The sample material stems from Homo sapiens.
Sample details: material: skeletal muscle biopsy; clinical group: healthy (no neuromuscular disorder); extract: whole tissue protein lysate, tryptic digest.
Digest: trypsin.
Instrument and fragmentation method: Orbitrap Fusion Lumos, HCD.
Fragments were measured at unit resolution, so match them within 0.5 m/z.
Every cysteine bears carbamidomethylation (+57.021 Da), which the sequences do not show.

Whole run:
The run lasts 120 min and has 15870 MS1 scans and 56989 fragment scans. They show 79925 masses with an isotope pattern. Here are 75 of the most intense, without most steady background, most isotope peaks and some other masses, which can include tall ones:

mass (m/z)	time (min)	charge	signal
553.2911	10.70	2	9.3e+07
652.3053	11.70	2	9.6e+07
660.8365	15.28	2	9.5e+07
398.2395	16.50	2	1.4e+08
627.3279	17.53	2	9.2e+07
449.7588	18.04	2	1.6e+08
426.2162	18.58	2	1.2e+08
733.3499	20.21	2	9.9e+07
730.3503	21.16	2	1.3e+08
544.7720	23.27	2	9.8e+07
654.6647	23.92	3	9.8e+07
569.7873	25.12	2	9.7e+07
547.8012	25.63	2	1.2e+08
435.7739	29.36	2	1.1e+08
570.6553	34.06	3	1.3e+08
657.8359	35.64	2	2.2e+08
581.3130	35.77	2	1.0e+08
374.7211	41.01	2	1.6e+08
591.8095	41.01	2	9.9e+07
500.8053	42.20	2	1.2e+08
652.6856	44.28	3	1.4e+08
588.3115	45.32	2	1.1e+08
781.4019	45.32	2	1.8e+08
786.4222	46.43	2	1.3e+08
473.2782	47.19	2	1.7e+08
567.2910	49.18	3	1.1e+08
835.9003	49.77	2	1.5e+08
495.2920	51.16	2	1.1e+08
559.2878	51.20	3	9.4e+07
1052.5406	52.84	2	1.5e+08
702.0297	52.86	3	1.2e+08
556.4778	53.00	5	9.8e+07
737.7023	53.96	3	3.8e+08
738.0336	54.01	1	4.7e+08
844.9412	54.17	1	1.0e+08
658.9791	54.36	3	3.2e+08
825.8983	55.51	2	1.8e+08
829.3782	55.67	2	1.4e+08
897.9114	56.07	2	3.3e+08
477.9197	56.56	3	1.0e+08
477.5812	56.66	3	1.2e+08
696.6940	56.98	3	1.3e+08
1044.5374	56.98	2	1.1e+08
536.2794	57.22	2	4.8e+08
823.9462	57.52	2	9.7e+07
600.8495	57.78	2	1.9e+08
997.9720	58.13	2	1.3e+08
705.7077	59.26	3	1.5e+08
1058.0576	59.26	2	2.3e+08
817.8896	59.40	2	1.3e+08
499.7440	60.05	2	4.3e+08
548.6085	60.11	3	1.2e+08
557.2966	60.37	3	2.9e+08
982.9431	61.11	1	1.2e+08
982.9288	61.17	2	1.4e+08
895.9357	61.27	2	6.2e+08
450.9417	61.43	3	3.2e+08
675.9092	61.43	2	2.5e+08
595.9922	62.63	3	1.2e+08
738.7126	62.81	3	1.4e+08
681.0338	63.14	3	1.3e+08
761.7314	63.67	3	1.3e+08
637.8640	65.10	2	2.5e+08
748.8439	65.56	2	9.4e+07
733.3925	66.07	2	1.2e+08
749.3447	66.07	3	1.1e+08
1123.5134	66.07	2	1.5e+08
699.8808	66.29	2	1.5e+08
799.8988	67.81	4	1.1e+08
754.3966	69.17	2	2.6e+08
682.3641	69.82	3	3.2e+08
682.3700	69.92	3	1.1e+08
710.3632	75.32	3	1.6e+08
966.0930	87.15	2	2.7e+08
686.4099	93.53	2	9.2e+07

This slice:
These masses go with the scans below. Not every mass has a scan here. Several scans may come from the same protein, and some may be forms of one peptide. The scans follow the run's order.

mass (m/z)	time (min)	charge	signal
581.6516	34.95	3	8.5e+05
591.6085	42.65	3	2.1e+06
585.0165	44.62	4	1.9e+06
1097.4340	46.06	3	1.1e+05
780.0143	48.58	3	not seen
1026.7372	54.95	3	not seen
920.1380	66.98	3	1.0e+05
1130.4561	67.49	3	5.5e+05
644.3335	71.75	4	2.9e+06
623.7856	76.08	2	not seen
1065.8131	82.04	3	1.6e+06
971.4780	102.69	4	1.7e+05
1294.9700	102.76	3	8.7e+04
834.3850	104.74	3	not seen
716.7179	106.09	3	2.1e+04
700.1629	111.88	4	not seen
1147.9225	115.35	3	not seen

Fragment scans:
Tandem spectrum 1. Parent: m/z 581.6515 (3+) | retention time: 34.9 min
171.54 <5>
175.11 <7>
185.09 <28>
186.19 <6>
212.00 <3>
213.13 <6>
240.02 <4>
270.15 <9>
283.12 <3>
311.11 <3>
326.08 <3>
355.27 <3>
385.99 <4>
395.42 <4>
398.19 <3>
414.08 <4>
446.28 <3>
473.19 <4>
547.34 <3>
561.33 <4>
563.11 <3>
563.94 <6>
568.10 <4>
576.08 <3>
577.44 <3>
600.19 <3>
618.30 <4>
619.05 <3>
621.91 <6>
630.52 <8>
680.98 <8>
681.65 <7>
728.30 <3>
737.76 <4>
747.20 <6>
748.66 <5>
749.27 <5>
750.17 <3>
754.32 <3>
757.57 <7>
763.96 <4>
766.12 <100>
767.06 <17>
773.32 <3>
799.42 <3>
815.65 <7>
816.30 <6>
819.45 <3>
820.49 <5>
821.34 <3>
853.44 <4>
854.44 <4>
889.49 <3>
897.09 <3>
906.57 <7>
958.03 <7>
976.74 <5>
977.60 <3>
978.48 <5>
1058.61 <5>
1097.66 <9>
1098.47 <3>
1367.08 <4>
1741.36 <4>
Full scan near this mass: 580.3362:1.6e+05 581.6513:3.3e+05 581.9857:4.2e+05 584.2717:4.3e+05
Explained peaks: 175.11 y1 | 185.09 a2 | 213.13 b2 | 270.15 b3 | 630.52 y11^2+ | 680.98 y12^2+ | 766.12 y14^2+ | 799.42 y7-NH3 | 815.65 y15^2+ | 816.30 y7
Putative IDs:
1) LVGLTGTREEVDQVAR | near certain, 98%

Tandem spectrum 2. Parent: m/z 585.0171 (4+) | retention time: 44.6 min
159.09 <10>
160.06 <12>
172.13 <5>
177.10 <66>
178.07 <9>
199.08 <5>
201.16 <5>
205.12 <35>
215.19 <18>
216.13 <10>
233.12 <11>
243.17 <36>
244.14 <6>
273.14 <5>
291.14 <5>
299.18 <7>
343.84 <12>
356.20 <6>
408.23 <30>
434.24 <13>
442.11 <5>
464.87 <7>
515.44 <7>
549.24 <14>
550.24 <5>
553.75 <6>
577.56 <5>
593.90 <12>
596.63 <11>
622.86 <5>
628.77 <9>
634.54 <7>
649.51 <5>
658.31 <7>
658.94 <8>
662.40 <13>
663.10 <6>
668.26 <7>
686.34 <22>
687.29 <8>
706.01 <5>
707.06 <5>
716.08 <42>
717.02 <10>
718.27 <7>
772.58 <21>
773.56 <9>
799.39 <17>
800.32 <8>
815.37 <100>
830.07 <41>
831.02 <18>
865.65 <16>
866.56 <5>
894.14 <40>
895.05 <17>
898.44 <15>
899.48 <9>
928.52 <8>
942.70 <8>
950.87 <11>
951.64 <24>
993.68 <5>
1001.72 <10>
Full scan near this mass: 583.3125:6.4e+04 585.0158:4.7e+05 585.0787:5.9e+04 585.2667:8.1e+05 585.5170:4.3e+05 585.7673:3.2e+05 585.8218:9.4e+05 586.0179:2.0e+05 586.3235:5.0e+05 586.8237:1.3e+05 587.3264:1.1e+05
Explained peaks: 177.10 a2 | 205.12 b2 | 343.84 y5^2+ | 434.24 y3 | 549.24 y4 | 550.24 y4 iso1 | 593.90 y9^2+ | 596.63 y15^3+ | 658.31 y10^2+ | 686.34 y5 | 687.29 y5 iso1 | 716.08 y11^2+ | 772.58 y12^2+ | 799.39 y6 | 800.32 y6 iso1 | 830.07 y13^2+ | 865.65 y14^2+ | 894.14 y15^2+ | 898.44 y7 | 899.48 y7 iso1 | 950.87 y16^2+ | 1001.72 y17^2+
Putative IDs:
1) GFMTNGADIDECKVIHDVCR | near certain, 99%

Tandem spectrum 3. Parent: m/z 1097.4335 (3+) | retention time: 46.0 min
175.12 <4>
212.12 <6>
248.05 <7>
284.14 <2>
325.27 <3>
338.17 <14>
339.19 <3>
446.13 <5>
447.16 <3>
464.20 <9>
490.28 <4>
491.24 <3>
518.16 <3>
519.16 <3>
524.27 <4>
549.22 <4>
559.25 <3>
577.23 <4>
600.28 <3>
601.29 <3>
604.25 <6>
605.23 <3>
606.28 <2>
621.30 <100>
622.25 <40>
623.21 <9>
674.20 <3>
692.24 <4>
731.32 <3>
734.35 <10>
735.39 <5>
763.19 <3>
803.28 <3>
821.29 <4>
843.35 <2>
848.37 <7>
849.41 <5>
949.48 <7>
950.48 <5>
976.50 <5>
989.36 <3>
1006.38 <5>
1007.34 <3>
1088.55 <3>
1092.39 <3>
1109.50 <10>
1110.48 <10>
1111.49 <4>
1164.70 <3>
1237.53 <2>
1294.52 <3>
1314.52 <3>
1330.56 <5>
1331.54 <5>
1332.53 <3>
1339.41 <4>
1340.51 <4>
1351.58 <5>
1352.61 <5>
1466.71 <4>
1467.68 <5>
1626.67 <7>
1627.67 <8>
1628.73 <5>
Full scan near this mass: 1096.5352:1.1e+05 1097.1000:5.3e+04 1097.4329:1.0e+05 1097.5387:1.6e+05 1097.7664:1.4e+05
Explained peaks: 175.12 y1 | 248.05 b2 | 338.17 y2 | 446.13 b4-H2O | 464.20 b4 | 524.27 y4 | 549.22 a5 | 559.25 b5-H2O | 577.23 b5 | 604.25 y5-NH3 | 621.30 y5 | 622.25 y5 iso1 | 674.20 b6-H2O | 692.24 b6 | 734.35 y6 | 735.39 y6 iso1 | 803.28 b7-H2O | 821.29 b7 | 848.37 y7 | 849.41 y7 iso1 | 949.48 y8 | 950.48 y8 iso1 | 989.36 b17-H2O^2+ | 1109.50 y9 | 1237.53 y10 | 1294.52 y11 | 1339.41 b11 | 1340.51 b11 iso1 | 1351.58 y12 | 1352.61 y12 iso1 | 1466.71 y13 | 1467.68 b26-H2O^2+ | 1626.67 y14 | 1627.67 y14 iso1
Putative IDs:
1) SCTDIDECEDNPNICDGGQCTNIPGEYR as its M+1 isotope | very likely, 85%

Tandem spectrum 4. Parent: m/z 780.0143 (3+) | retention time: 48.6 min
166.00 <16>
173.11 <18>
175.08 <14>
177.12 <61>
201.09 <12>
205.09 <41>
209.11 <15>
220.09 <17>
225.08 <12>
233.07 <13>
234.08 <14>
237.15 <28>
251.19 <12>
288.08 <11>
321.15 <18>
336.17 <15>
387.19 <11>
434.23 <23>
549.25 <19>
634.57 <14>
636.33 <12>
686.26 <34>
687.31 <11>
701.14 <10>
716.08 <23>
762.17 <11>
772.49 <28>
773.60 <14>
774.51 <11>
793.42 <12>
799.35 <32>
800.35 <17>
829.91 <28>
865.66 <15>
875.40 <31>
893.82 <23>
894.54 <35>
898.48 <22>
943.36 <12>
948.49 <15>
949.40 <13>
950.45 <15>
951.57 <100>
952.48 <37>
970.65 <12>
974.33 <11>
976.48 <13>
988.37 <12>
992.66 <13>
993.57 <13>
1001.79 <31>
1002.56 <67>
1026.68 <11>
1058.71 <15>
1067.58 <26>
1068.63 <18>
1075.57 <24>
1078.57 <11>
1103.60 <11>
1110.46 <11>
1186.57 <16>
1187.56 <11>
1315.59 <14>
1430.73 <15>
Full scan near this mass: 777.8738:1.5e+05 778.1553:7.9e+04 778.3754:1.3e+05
Compared with scan 2, this peptide measures about 0.98 Da heavier. The peaks in common include scan 2's y6, y7, y11^2+, y12^2+, y13^2+, y14^2+, y15^2+ and y17^2+.
Explained peaks: 175.08 y1 | 177.12 a2 | 205.09 b2 | 336.17 b3 | 434.23 y3 | 549.25 y4 | 686.26 y5 | 687.31 y5 iso1 | 716.08 y11^2+ | 772.49 y12^2+ | 799.35 y6 | 800.35 y6 iso1 | 829.91 y13^2+ | 865.66 y14^2+ | 893.82 y15^2+ | 898.48 y7 | 951.57 y16^2+ | 1001.79 y17^2+ | 1002.56 b18^2+ | 1026.68 y8 | 1067.58 y18^2+ | 1186.57 y9 | 1187.56 y9 iso1 | 1315.59 y10 | 1430.73 y11
Putative IDs:
1) GFMTN[Deamidated]GADIDECKVIHDVCR | very likely, 90%

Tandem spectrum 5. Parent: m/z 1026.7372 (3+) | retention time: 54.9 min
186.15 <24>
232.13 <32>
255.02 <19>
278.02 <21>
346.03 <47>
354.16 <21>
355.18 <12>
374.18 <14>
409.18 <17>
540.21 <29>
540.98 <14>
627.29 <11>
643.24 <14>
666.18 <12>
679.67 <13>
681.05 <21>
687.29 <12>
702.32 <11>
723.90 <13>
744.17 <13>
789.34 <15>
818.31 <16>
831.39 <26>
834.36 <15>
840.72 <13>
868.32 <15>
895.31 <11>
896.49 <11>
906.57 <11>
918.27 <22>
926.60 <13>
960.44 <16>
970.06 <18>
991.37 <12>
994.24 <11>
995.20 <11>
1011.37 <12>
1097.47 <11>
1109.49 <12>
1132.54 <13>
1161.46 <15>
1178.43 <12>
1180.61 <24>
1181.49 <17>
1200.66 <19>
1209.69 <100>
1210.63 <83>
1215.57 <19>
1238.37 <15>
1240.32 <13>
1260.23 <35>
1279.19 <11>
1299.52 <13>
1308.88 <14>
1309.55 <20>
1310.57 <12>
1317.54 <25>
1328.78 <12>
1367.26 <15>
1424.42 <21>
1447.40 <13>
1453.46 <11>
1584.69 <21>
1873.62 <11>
Explained peaks: 186.15 b2 | 346.03 b3 | 409.18 y3 | 540.21 y4 | 643.24 b6-NH3 | 687.29 y5 | 818.31 b14-H2O^2+ | 831.39 y7 | 960.44 y8 | 1132.54 y18^2+ | 1180.61 y10 | 1181.49 y10 iso1 | 1200.66 y20-H2O^2+ | 1209.69 y20^2+ | 1260.23 y21^2+ | 1309.55 y11 | 1310.57 y11 iso1 | 1584.69 y13
Putative IDs:
1) GQCVNTPGDFECKCDEGYESGFMMMK as its M+1 isotope | likely, 75%
2) GQCVN[Deamidated]TPGDFECKCDEGYESGFMMMK | long shot, 10%

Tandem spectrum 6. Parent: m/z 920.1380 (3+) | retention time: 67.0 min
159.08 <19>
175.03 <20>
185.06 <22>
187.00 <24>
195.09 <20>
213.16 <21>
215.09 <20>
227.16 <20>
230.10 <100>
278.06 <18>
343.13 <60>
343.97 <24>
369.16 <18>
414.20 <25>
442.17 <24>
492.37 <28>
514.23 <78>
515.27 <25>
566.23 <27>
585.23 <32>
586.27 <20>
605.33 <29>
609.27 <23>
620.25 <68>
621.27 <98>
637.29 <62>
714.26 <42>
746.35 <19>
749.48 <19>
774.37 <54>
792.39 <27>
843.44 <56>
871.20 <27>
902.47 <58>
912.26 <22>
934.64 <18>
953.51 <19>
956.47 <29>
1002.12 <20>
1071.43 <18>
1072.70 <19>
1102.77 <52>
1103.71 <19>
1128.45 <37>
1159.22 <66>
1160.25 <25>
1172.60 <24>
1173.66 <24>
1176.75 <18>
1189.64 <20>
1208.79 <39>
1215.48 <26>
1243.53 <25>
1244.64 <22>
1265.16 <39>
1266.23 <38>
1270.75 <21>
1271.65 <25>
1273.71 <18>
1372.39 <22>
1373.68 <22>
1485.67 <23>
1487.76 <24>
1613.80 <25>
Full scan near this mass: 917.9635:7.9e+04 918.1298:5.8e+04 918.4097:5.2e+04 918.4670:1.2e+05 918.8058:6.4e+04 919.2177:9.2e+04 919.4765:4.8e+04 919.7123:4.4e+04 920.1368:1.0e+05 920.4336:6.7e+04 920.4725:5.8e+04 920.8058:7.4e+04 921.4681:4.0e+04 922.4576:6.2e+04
Explained peaks: 175.03 y1 | 215.09 y2-NH3 | 230.10 b2 | 343.13 b3 | 414.20 a4 | 442.17 b4 | 514.23 y6 | 515.27 y6 iso1 | 585.23 y7 | 637.29 b11^2+ | 714.26 y8 | 749.48 b13-H2O^2+ | 843.44 y9 | 956.47 y10 | 1071.43 y11 | 1102.77 y21^2+ | 1128.45 y12 | 1159.22 y22^2+ | 1208.79 y23^2+ | 1243.53 y13 | 1244.64 y13 iso1 | 1265.16 y24^2+ | 1273.71 b11 | 1485.67 y15 | 1613.80 y16
Putative IDs:
1) TQLVLYENALKLEDGDIEEAPGAGGR | near certain, 99%

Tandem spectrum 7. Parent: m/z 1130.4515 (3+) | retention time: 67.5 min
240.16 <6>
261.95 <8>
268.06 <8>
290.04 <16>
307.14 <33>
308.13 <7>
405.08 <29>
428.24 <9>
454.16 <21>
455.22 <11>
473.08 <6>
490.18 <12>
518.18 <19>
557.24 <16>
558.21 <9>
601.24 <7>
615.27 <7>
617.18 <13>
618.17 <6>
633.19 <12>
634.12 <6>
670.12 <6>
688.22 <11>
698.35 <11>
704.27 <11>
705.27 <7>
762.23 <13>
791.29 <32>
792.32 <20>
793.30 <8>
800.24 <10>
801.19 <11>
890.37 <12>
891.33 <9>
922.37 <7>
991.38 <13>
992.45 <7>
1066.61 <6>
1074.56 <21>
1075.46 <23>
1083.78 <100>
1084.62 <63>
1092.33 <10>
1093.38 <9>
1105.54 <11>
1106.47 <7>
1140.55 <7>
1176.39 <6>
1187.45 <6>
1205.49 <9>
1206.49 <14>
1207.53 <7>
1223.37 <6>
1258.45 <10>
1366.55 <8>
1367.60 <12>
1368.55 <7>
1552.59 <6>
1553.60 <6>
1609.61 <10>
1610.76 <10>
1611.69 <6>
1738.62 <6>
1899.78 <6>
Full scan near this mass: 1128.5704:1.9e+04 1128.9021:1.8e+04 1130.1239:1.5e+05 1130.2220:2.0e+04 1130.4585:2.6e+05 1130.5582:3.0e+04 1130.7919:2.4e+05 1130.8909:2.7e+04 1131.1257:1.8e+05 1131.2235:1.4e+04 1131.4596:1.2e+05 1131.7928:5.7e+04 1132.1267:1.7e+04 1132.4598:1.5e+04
Explained peaks: 261.95 a2 | 290.04 b2 | 307.14 y2 | 405.08 b3 | 454.16 y3 | 490.18 a4 | 518.18 b4 | 615.27 b5-H2O | 617.18 y4 | 618.17 y4 iso1 | 633.19 b5 | 634.12 b5 iso1 | 704.27 y5 | 762.23 b6 | 791.29 y6 | 792.32 y6 iso1 | 890.37 y7 | 922.37 b7 | 991.38 y8 | 992.45 y8 iso1 | 1083.78 y19^2+ | 1092.33 b9-H2O or b19^2+ | 1140.55 y20^2+ | 1205.49 b10-H2O | 1223.37 b10 | 1367.60 y11 | 1368.55 y11 iso1 | 1553.60 y13 | 1899.78 y16
Putative IDs:
1) CEDIDECSTIPGICEGGECTN[Deamidated]TVSSYFCK | likely, 65%
2) CEDIDECSTIPGICEGGECTNTVSSYFCK as its M+1 isotope | long shot, 20%

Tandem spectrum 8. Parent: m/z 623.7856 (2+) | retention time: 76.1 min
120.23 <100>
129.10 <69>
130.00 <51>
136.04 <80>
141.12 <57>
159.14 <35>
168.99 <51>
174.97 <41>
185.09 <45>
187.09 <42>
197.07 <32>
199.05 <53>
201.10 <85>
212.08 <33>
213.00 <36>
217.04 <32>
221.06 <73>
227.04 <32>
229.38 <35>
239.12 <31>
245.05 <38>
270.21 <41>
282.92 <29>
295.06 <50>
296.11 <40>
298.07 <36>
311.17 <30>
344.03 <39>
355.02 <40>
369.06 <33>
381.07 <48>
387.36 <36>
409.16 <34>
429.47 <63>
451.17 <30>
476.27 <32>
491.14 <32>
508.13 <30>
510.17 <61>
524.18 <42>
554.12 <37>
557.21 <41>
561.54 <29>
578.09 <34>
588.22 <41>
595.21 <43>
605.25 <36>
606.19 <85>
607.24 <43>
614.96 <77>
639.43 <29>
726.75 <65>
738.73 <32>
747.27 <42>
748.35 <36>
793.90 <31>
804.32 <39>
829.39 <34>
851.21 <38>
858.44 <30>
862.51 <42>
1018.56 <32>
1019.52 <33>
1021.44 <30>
Explained peaks: -
Putative IDs: unknown

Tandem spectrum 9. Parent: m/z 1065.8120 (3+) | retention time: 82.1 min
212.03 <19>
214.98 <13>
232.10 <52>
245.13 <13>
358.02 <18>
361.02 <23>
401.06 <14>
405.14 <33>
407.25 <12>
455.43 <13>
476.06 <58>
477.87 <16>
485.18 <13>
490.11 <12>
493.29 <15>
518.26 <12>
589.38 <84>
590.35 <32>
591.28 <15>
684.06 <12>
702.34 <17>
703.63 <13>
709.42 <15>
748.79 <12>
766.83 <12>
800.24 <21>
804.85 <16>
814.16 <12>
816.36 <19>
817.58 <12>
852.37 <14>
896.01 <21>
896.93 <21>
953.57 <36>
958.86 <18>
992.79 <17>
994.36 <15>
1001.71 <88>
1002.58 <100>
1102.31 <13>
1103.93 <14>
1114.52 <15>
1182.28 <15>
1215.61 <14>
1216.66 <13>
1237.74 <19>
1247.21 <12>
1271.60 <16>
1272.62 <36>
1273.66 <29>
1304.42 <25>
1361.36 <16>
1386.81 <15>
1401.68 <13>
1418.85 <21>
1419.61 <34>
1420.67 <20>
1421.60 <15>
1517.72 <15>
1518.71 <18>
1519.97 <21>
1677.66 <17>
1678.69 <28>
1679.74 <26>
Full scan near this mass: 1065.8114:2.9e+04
Explained peaks: 232.10 b2 | 361.02 b3 | 476.06 b4 | 477.87 y8^2+ | 589.38 y5 | 590.35 y5 iso1 | 702.34 y6 | 896.93 y15^2+ | 953.57 y16^2+ | 1001.71 y17^2+ | 1102.31 y19^2+ | 1114.52 y9 | 1182.28 y20^2+ | 1215.61 y10 | 1216.66 y10 iso1 | 1237.74 y21-H2O^2+ | 1272.62 y11 | 1273.66 y11 iso1 | 1304.42 y22^2+ or b22^2+ | 1401.68 y12-H2O | 1419.61 y12 | 1420.67 y12 iso1 | 1517.72 b13 | 1518.71 y13 | 1677.66 b14 | 1678.69 y14 | 1679.74 y14 iso1
Putative IDs:
1) ACEDIDECSLPNICVFGTCHN[Deamidated]LPGLFR | likely, 70%
2) ACEDIDECSLPNICVFGTCHNLPGLFR as its M+1 isotope | long shot, 10%

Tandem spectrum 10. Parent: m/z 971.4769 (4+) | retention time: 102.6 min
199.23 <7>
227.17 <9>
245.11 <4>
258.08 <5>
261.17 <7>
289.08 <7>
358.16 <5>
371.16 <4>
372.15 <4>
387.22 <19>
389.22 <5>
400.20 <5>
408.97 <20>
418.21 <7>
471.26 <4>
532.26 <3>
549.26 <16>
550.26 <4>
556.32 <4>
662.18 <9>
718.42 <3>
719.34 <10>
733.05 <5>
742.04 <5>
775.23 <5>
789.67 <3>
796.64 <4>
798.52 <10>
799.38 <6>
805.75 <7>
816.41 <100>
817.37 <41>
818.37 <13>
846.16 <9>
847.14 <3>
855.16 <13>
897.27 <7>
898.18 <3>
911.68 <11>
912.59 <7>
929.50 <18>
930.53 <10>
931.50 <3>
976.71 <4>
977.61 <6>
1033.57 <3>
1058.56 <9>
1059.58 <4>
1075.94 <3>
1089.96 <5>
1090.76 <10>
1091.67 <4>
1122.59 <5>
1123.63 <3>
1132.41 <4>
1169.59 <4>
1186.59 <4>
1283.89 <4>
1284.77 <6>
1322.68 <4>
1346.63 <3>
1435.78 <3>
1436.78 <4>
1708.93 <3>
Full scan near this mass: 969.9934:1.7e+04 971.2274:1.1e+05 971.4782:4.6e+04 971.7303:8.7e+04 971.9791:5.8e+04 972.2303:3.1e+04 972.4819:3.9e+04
Explained peaks: 199.23 a2 | 227.17 b2 | 261.17 y3 | 371.16 y4-H2O | 387.22 b3 | 389.22 y4 | 408.97 y8^2+ | 532.26 y5-NH3 | 549.26 y5 | 550.26 y5 iso1 | 662.18 y6 | 719.34 y7 | 798.52 y8-H2O | 816.41 y8 | 817.37 y8 iso1 | 855.16 b16^2+ | 911.68 b17^2+ | 929.50 y9 | 930.53 y9 iso1 | 1058.56 y10 | 1169.59 y11-NH3 | 1186.59 y11 | 1346.63 y12 | 1708.93 b16
Putative IDs:
1) ILCPGGEGFRPNPITVILEDIDECQELPGLCQGGK as its M+1 isotope | very likely, 85%

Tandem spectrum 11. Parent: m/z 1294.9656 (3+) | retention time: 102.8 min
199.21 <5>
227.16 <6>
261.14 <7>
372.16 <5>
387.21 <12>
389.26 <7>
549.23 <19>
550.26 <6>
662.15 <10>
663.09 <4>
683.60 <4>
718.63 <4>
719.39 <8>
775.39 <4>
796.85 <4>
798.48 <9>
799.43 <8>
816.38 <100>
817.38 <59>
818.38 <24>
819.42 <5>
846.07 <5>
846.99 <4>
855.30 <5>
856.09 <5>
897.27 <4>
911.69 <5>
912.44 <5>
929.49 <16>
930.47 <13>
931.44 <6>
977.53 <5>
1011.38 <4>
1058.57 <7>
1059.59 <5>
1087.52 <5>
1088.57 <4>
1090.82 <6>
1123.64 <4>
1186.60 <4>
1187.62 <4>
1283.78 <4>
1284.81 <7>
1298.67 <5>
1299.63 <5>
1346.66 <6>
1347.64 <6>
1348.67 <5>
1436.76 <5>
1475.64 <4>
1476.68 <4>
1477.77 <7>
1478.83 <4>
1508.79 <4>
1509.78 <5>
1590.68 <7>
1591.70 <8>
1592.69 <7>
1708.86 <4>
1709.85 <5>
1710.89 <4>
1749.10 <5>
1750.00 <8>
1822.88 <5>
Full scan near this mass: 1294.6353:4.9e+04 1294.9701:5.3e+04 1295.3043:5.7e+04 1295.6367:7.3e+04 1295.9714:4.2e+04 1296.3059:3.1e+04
Explained peaks: 199.21 a2 | 227.16 b2 | 261.14 y3 | 372.16 y4-NH3 | 387.21 b3 | 389.26 y4 | 549.23 y5 | 550.26 y5 iso1 | 662.15 y6 | 663.09 y6 iso1 | 719.39 y7 | 798.48 y8-H2O | 816.38 y8 | 817.38 y8 iso1 | 929.49 y9 | 931.44 b9 | 1058.57 y10 | 1186.60 y11 | 1299.63 b12 | 1346.66 y12 | 1475.64 y13 | 1476.68 y26^2+ | 1477.77 b26^2+ | 1509.78 b14 | 1590.68 y14 | 1591.70 y14 iso1 | 1709.85 b16 | 1710.89 b16 iso1 | 1749.10 y32^2+ | 1822.88 b17
Putative IDs:
1) ILCPGGEGFRPN[Deamidated]PITVILEDIDECQELPGLCQGGK | toss-up, 50%
2) ILCPGGEGFR[Deamidated]PNPITVILEDIDECQELPGLCQGGK | toss-up, 40%

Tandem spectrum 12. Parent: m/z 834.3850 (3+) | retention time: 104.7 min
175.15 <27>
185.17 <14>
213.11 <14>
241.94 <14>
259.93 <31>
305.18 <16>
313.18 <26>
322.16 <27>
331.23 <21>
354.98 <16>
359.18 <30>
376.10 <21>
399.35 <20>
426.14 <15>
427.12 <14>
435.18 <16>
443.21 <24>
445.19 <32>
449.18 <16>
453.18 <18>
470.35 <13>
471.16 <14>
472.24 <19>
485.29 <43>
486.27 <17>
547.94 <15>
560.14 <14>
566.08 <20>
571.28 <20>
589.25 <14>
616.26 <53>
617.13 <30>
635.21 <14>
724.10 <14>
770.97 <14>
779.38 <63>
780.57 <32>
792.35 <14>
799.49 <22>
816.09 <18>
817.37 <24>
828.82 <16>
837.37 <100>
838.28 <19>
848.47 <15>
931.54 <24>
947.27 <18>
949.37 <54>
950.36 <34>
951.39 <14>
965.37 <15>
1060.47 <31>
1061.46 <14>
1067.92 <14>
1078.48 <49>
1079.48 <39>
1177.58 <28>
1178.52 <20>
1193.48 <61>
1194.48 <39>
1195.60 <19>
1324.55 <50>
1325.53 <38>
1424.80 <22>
Explained peaks: 175.15 y1 | 259.93 b3 | 305.18 y2-NH3 | 313.18 b4-H2O | 322.16 y2 | 331.23 b4 | 485.29 y3 | 486.27 y3 iso1 | 589.25 b6-H2O or b12^2+ | 616.26 y4 | 779.38 y5 | 780.57 y5 iso1 | 949.37 y7 | 950.36 y7 iso1 | 965.37 b10 | 1060.47 b11-H2O or y8-H2O | 1078.48 y8 | 1079.48 y8 iso1 | 1177.58 b12 | 1178.52 b12 iso1 | 1193.48 y9 | 1194.48 y9 iso1 | 1324.55 y10 | 1325.53 y10 iso1
Putative IDs:
1) GDSAYLSGDVLVMDELGYMYFR | near certain, 98%

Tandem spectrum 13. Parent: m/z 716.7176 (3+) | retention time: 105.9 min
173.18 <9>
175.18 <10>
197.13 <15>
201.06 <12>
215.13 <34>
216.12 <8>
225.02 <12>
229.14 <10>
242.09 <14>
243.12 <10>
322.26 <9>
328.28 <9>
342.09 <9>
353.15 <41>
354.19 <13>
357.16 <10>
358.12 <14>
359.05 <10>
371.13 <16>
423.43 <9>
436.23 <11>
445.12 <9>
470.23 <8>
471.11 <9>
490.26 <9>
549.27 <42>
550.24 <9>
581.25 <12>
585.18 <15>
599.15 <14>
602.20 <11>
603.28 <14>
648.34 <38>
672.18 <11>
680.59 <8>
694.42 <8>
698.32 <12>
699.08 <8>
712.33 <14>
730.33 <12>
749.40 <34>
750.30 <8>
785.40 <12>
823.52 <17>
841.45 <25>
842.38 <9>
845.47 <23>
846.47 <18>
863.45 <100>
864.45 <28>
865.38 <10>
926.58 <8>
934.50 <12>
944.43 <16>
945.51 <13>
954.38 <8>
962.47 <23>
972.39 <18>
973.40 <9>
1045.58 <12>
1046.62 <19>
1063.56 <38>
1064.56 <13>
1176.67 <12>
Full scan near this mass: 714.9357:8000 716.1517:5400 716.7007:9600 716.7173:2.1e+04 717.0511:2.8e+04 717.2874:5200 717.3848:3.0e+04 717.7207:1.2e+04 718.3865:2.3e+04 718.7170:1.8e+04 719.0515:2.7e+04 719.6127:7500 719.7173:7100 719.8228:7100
Explained peaks: 175.18 y1 | 215.13 a2 | 322.26 y2 | 353.15 b3-H2O | 354.19 b3-H2O iso1 | 371.13 b3 | 436.23 y3 | 549.27 y4 | 550.24 y4 iso1 | 581.25 b5-H2O | 648.34 y5 | 712.33 b6 | 749.40 y6 | 750.30 y6 iso1 | 841.45 b7 | 842.38 b7 iso1 | 845.47 y7-H2O | 863.45 y7 | 864.45 y7 iso1 | 954.38 b8-H2O | 962.47 y8 | 972.39 b8 | 973.40 b8 iso1 | 1045.58 y9-H2O | 1063.56 y9 | 1064.56 y9 iso1 | 1176.67 y10
Putative IDs:
1) EIQLDLEMITVNTVINFR | near certain, 99%

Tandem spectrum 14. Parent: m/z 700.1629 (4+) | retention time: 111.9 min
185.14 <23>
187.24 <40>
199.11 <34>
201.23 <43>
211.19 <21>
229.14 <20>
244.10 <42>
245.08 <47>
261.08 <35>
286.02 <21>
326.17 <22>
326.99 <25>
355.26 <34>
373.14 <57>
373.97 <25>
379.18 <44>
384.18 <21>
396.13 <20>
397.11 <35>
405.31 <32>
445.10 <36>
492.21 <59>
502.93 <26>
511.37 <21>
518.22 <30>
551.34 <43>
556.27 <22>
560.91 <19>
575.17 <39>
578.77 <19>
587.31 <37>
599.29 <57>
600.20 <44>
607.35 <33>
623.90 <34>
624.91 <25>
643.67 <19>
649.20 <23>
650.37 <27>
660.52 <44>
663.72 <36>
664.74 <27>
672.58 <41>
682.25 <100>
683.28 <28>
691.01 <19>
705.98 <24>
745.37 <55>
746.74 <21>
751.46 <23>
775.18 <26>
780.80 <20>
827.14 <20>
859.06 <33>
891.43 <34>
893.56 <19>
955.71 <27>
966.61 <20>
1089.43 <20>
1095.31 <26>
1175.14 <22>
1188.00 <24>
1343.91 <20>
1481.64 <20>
Explained peaks: 201.23 a2 | 229.14 b2 | 326.17 b3 | 373.14 y7^2+ | 379.18 b4-H2O | 397.11 b4 | 551.34 y5 | 623.90 y12^2+ | 650.37 a7 or b13^2+ | 672.58 y13^2+ | 745.37 y7 | 775.18 b8 | 955.71 y19^2+ or y9 | 1343.91 y13
Putative IDs:
1) DIPAPSPPLPLLSGVPPPPPLPPPPPIK | very likely, 90%

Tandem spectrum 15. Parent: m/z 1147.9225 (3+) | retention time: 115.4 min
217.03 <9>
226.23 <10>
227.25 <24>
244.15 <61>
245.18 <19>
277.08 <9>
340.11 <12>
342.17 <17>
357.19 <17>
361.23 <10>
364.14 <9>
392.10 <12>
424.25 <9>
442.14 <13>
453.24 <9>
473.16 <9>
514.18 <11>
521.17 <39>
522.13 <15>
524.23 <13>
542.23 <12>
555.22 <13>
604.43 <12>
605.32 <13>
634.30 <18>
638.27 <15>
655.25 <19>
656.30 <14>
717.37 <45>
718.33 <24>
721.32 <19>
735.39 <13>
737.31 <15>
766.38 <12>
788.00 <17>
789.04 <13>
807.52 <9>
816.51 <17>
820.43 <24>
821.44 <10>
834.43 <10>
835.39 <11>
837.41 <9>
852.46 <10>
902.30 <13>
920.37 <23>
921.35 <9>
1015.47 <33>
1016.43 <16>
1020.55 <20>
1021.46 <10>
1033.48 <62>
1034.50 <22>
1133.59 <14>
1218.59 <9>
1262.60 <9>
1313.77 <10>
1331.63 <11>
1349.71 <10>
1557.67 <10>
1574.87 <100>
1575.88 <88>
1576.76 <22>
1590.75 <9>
Explained peaks: 226.23 y2-H2O | 244.15 y2 | 357.19 y3 | 605.32 y5 | 788.00 y14^2+ | 820.43 y7 | 821.44 y7 iso1 | 837.41 y15^2+ | 920.37 b8 | 921.35 b8 iso1 | 1015.47 b9-H2O | 1020.55 y9 | 1021.46 y9 iso1 | 1033.48 b9 | 1034.50 b9 iso1 | 1133.59 y10 | 1574.87 y14 | 1575.88 y14 iso1
Putative IDs:
1) YSQPEDSLIPFFEITVPESQLTVSQFTLPK as its M+1 isotope | very likely, 85%

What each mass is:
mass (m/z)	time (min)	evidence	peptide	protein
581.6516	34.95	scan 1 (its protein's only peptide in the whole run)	LVGLTGTREEVDQVAR	SCO1 (rests on one peptide)
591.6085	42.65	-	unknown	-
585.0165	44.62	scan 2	GFMTNGADIDECKVIHDVCR	FBN1
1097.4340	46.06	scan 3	SCTDIDECEDNPNICDGGQCTNIPGEYR as its M+1 isotope	FBN1
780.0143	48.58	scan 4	GFMTN[Deamidated]GADIDECKVIHDVCR	FBN1
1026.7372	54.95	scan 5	GQCVNTPGDFECKCDEGYESGFMMMK as its M+1 isotope (uncertain)	FBN1
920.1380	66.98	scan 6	TQLVLYENALKLEDGDIEEAPGAGGR	FHOD1
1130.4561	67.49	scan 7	CEDIDECSTIPGICEGGECTN[Deamidated]TVSSYFCK (uncertain)	FBN1, if the peptide is right
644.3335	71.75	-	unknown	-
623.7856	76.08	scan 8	unknown	-
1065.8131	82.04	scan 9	ACEDIDECSLPNICVFGTCHN[Deamidated]LPGLFR (uncertain)	FBN1, if the peptide is right
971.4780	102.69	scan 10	ILCPGGEGFRPNPITVILEDIDECQELPGLCQGGK as its M+1 isotope	FBN1
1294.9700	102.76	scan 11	ILCPGGEGFRPN[Deamidated]PITVILEDIDECQELPGLCQGGK (site uncertain)	FBN1
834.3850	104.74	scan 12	GDSAYLSGDVLVMDELGYMYFR	SLC27A1
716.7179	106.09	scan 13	EIQLDLEMITVNTVINFR	FBLN5
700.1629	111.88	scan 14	DIPAPSPPLPLLSGVPPPPPLPPPPPIK	FHOD1
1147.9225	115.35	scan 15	YSQPEDSLIPFFEITVPESQLTVSQFTLPK as its M+1 isotope	APOB

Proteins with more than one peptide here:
- Scans 2, 3, 4, 5, 10 and 11: 4 peptides of Fibrillin-1 (FBN1, P35555). These scans cover residues 1084-1109, 1235-1262, 1587-1621 and 2395-2414 of its 2871 residues. Scans 7 and 9 may belong here too.
- Scans 6 and 14: 2 peptides of FH1/FH2 domain-containing protein 1 (FHOD1, Q9Y613). These scans cover residues 325-350 and 568-595 of its 1164 residues.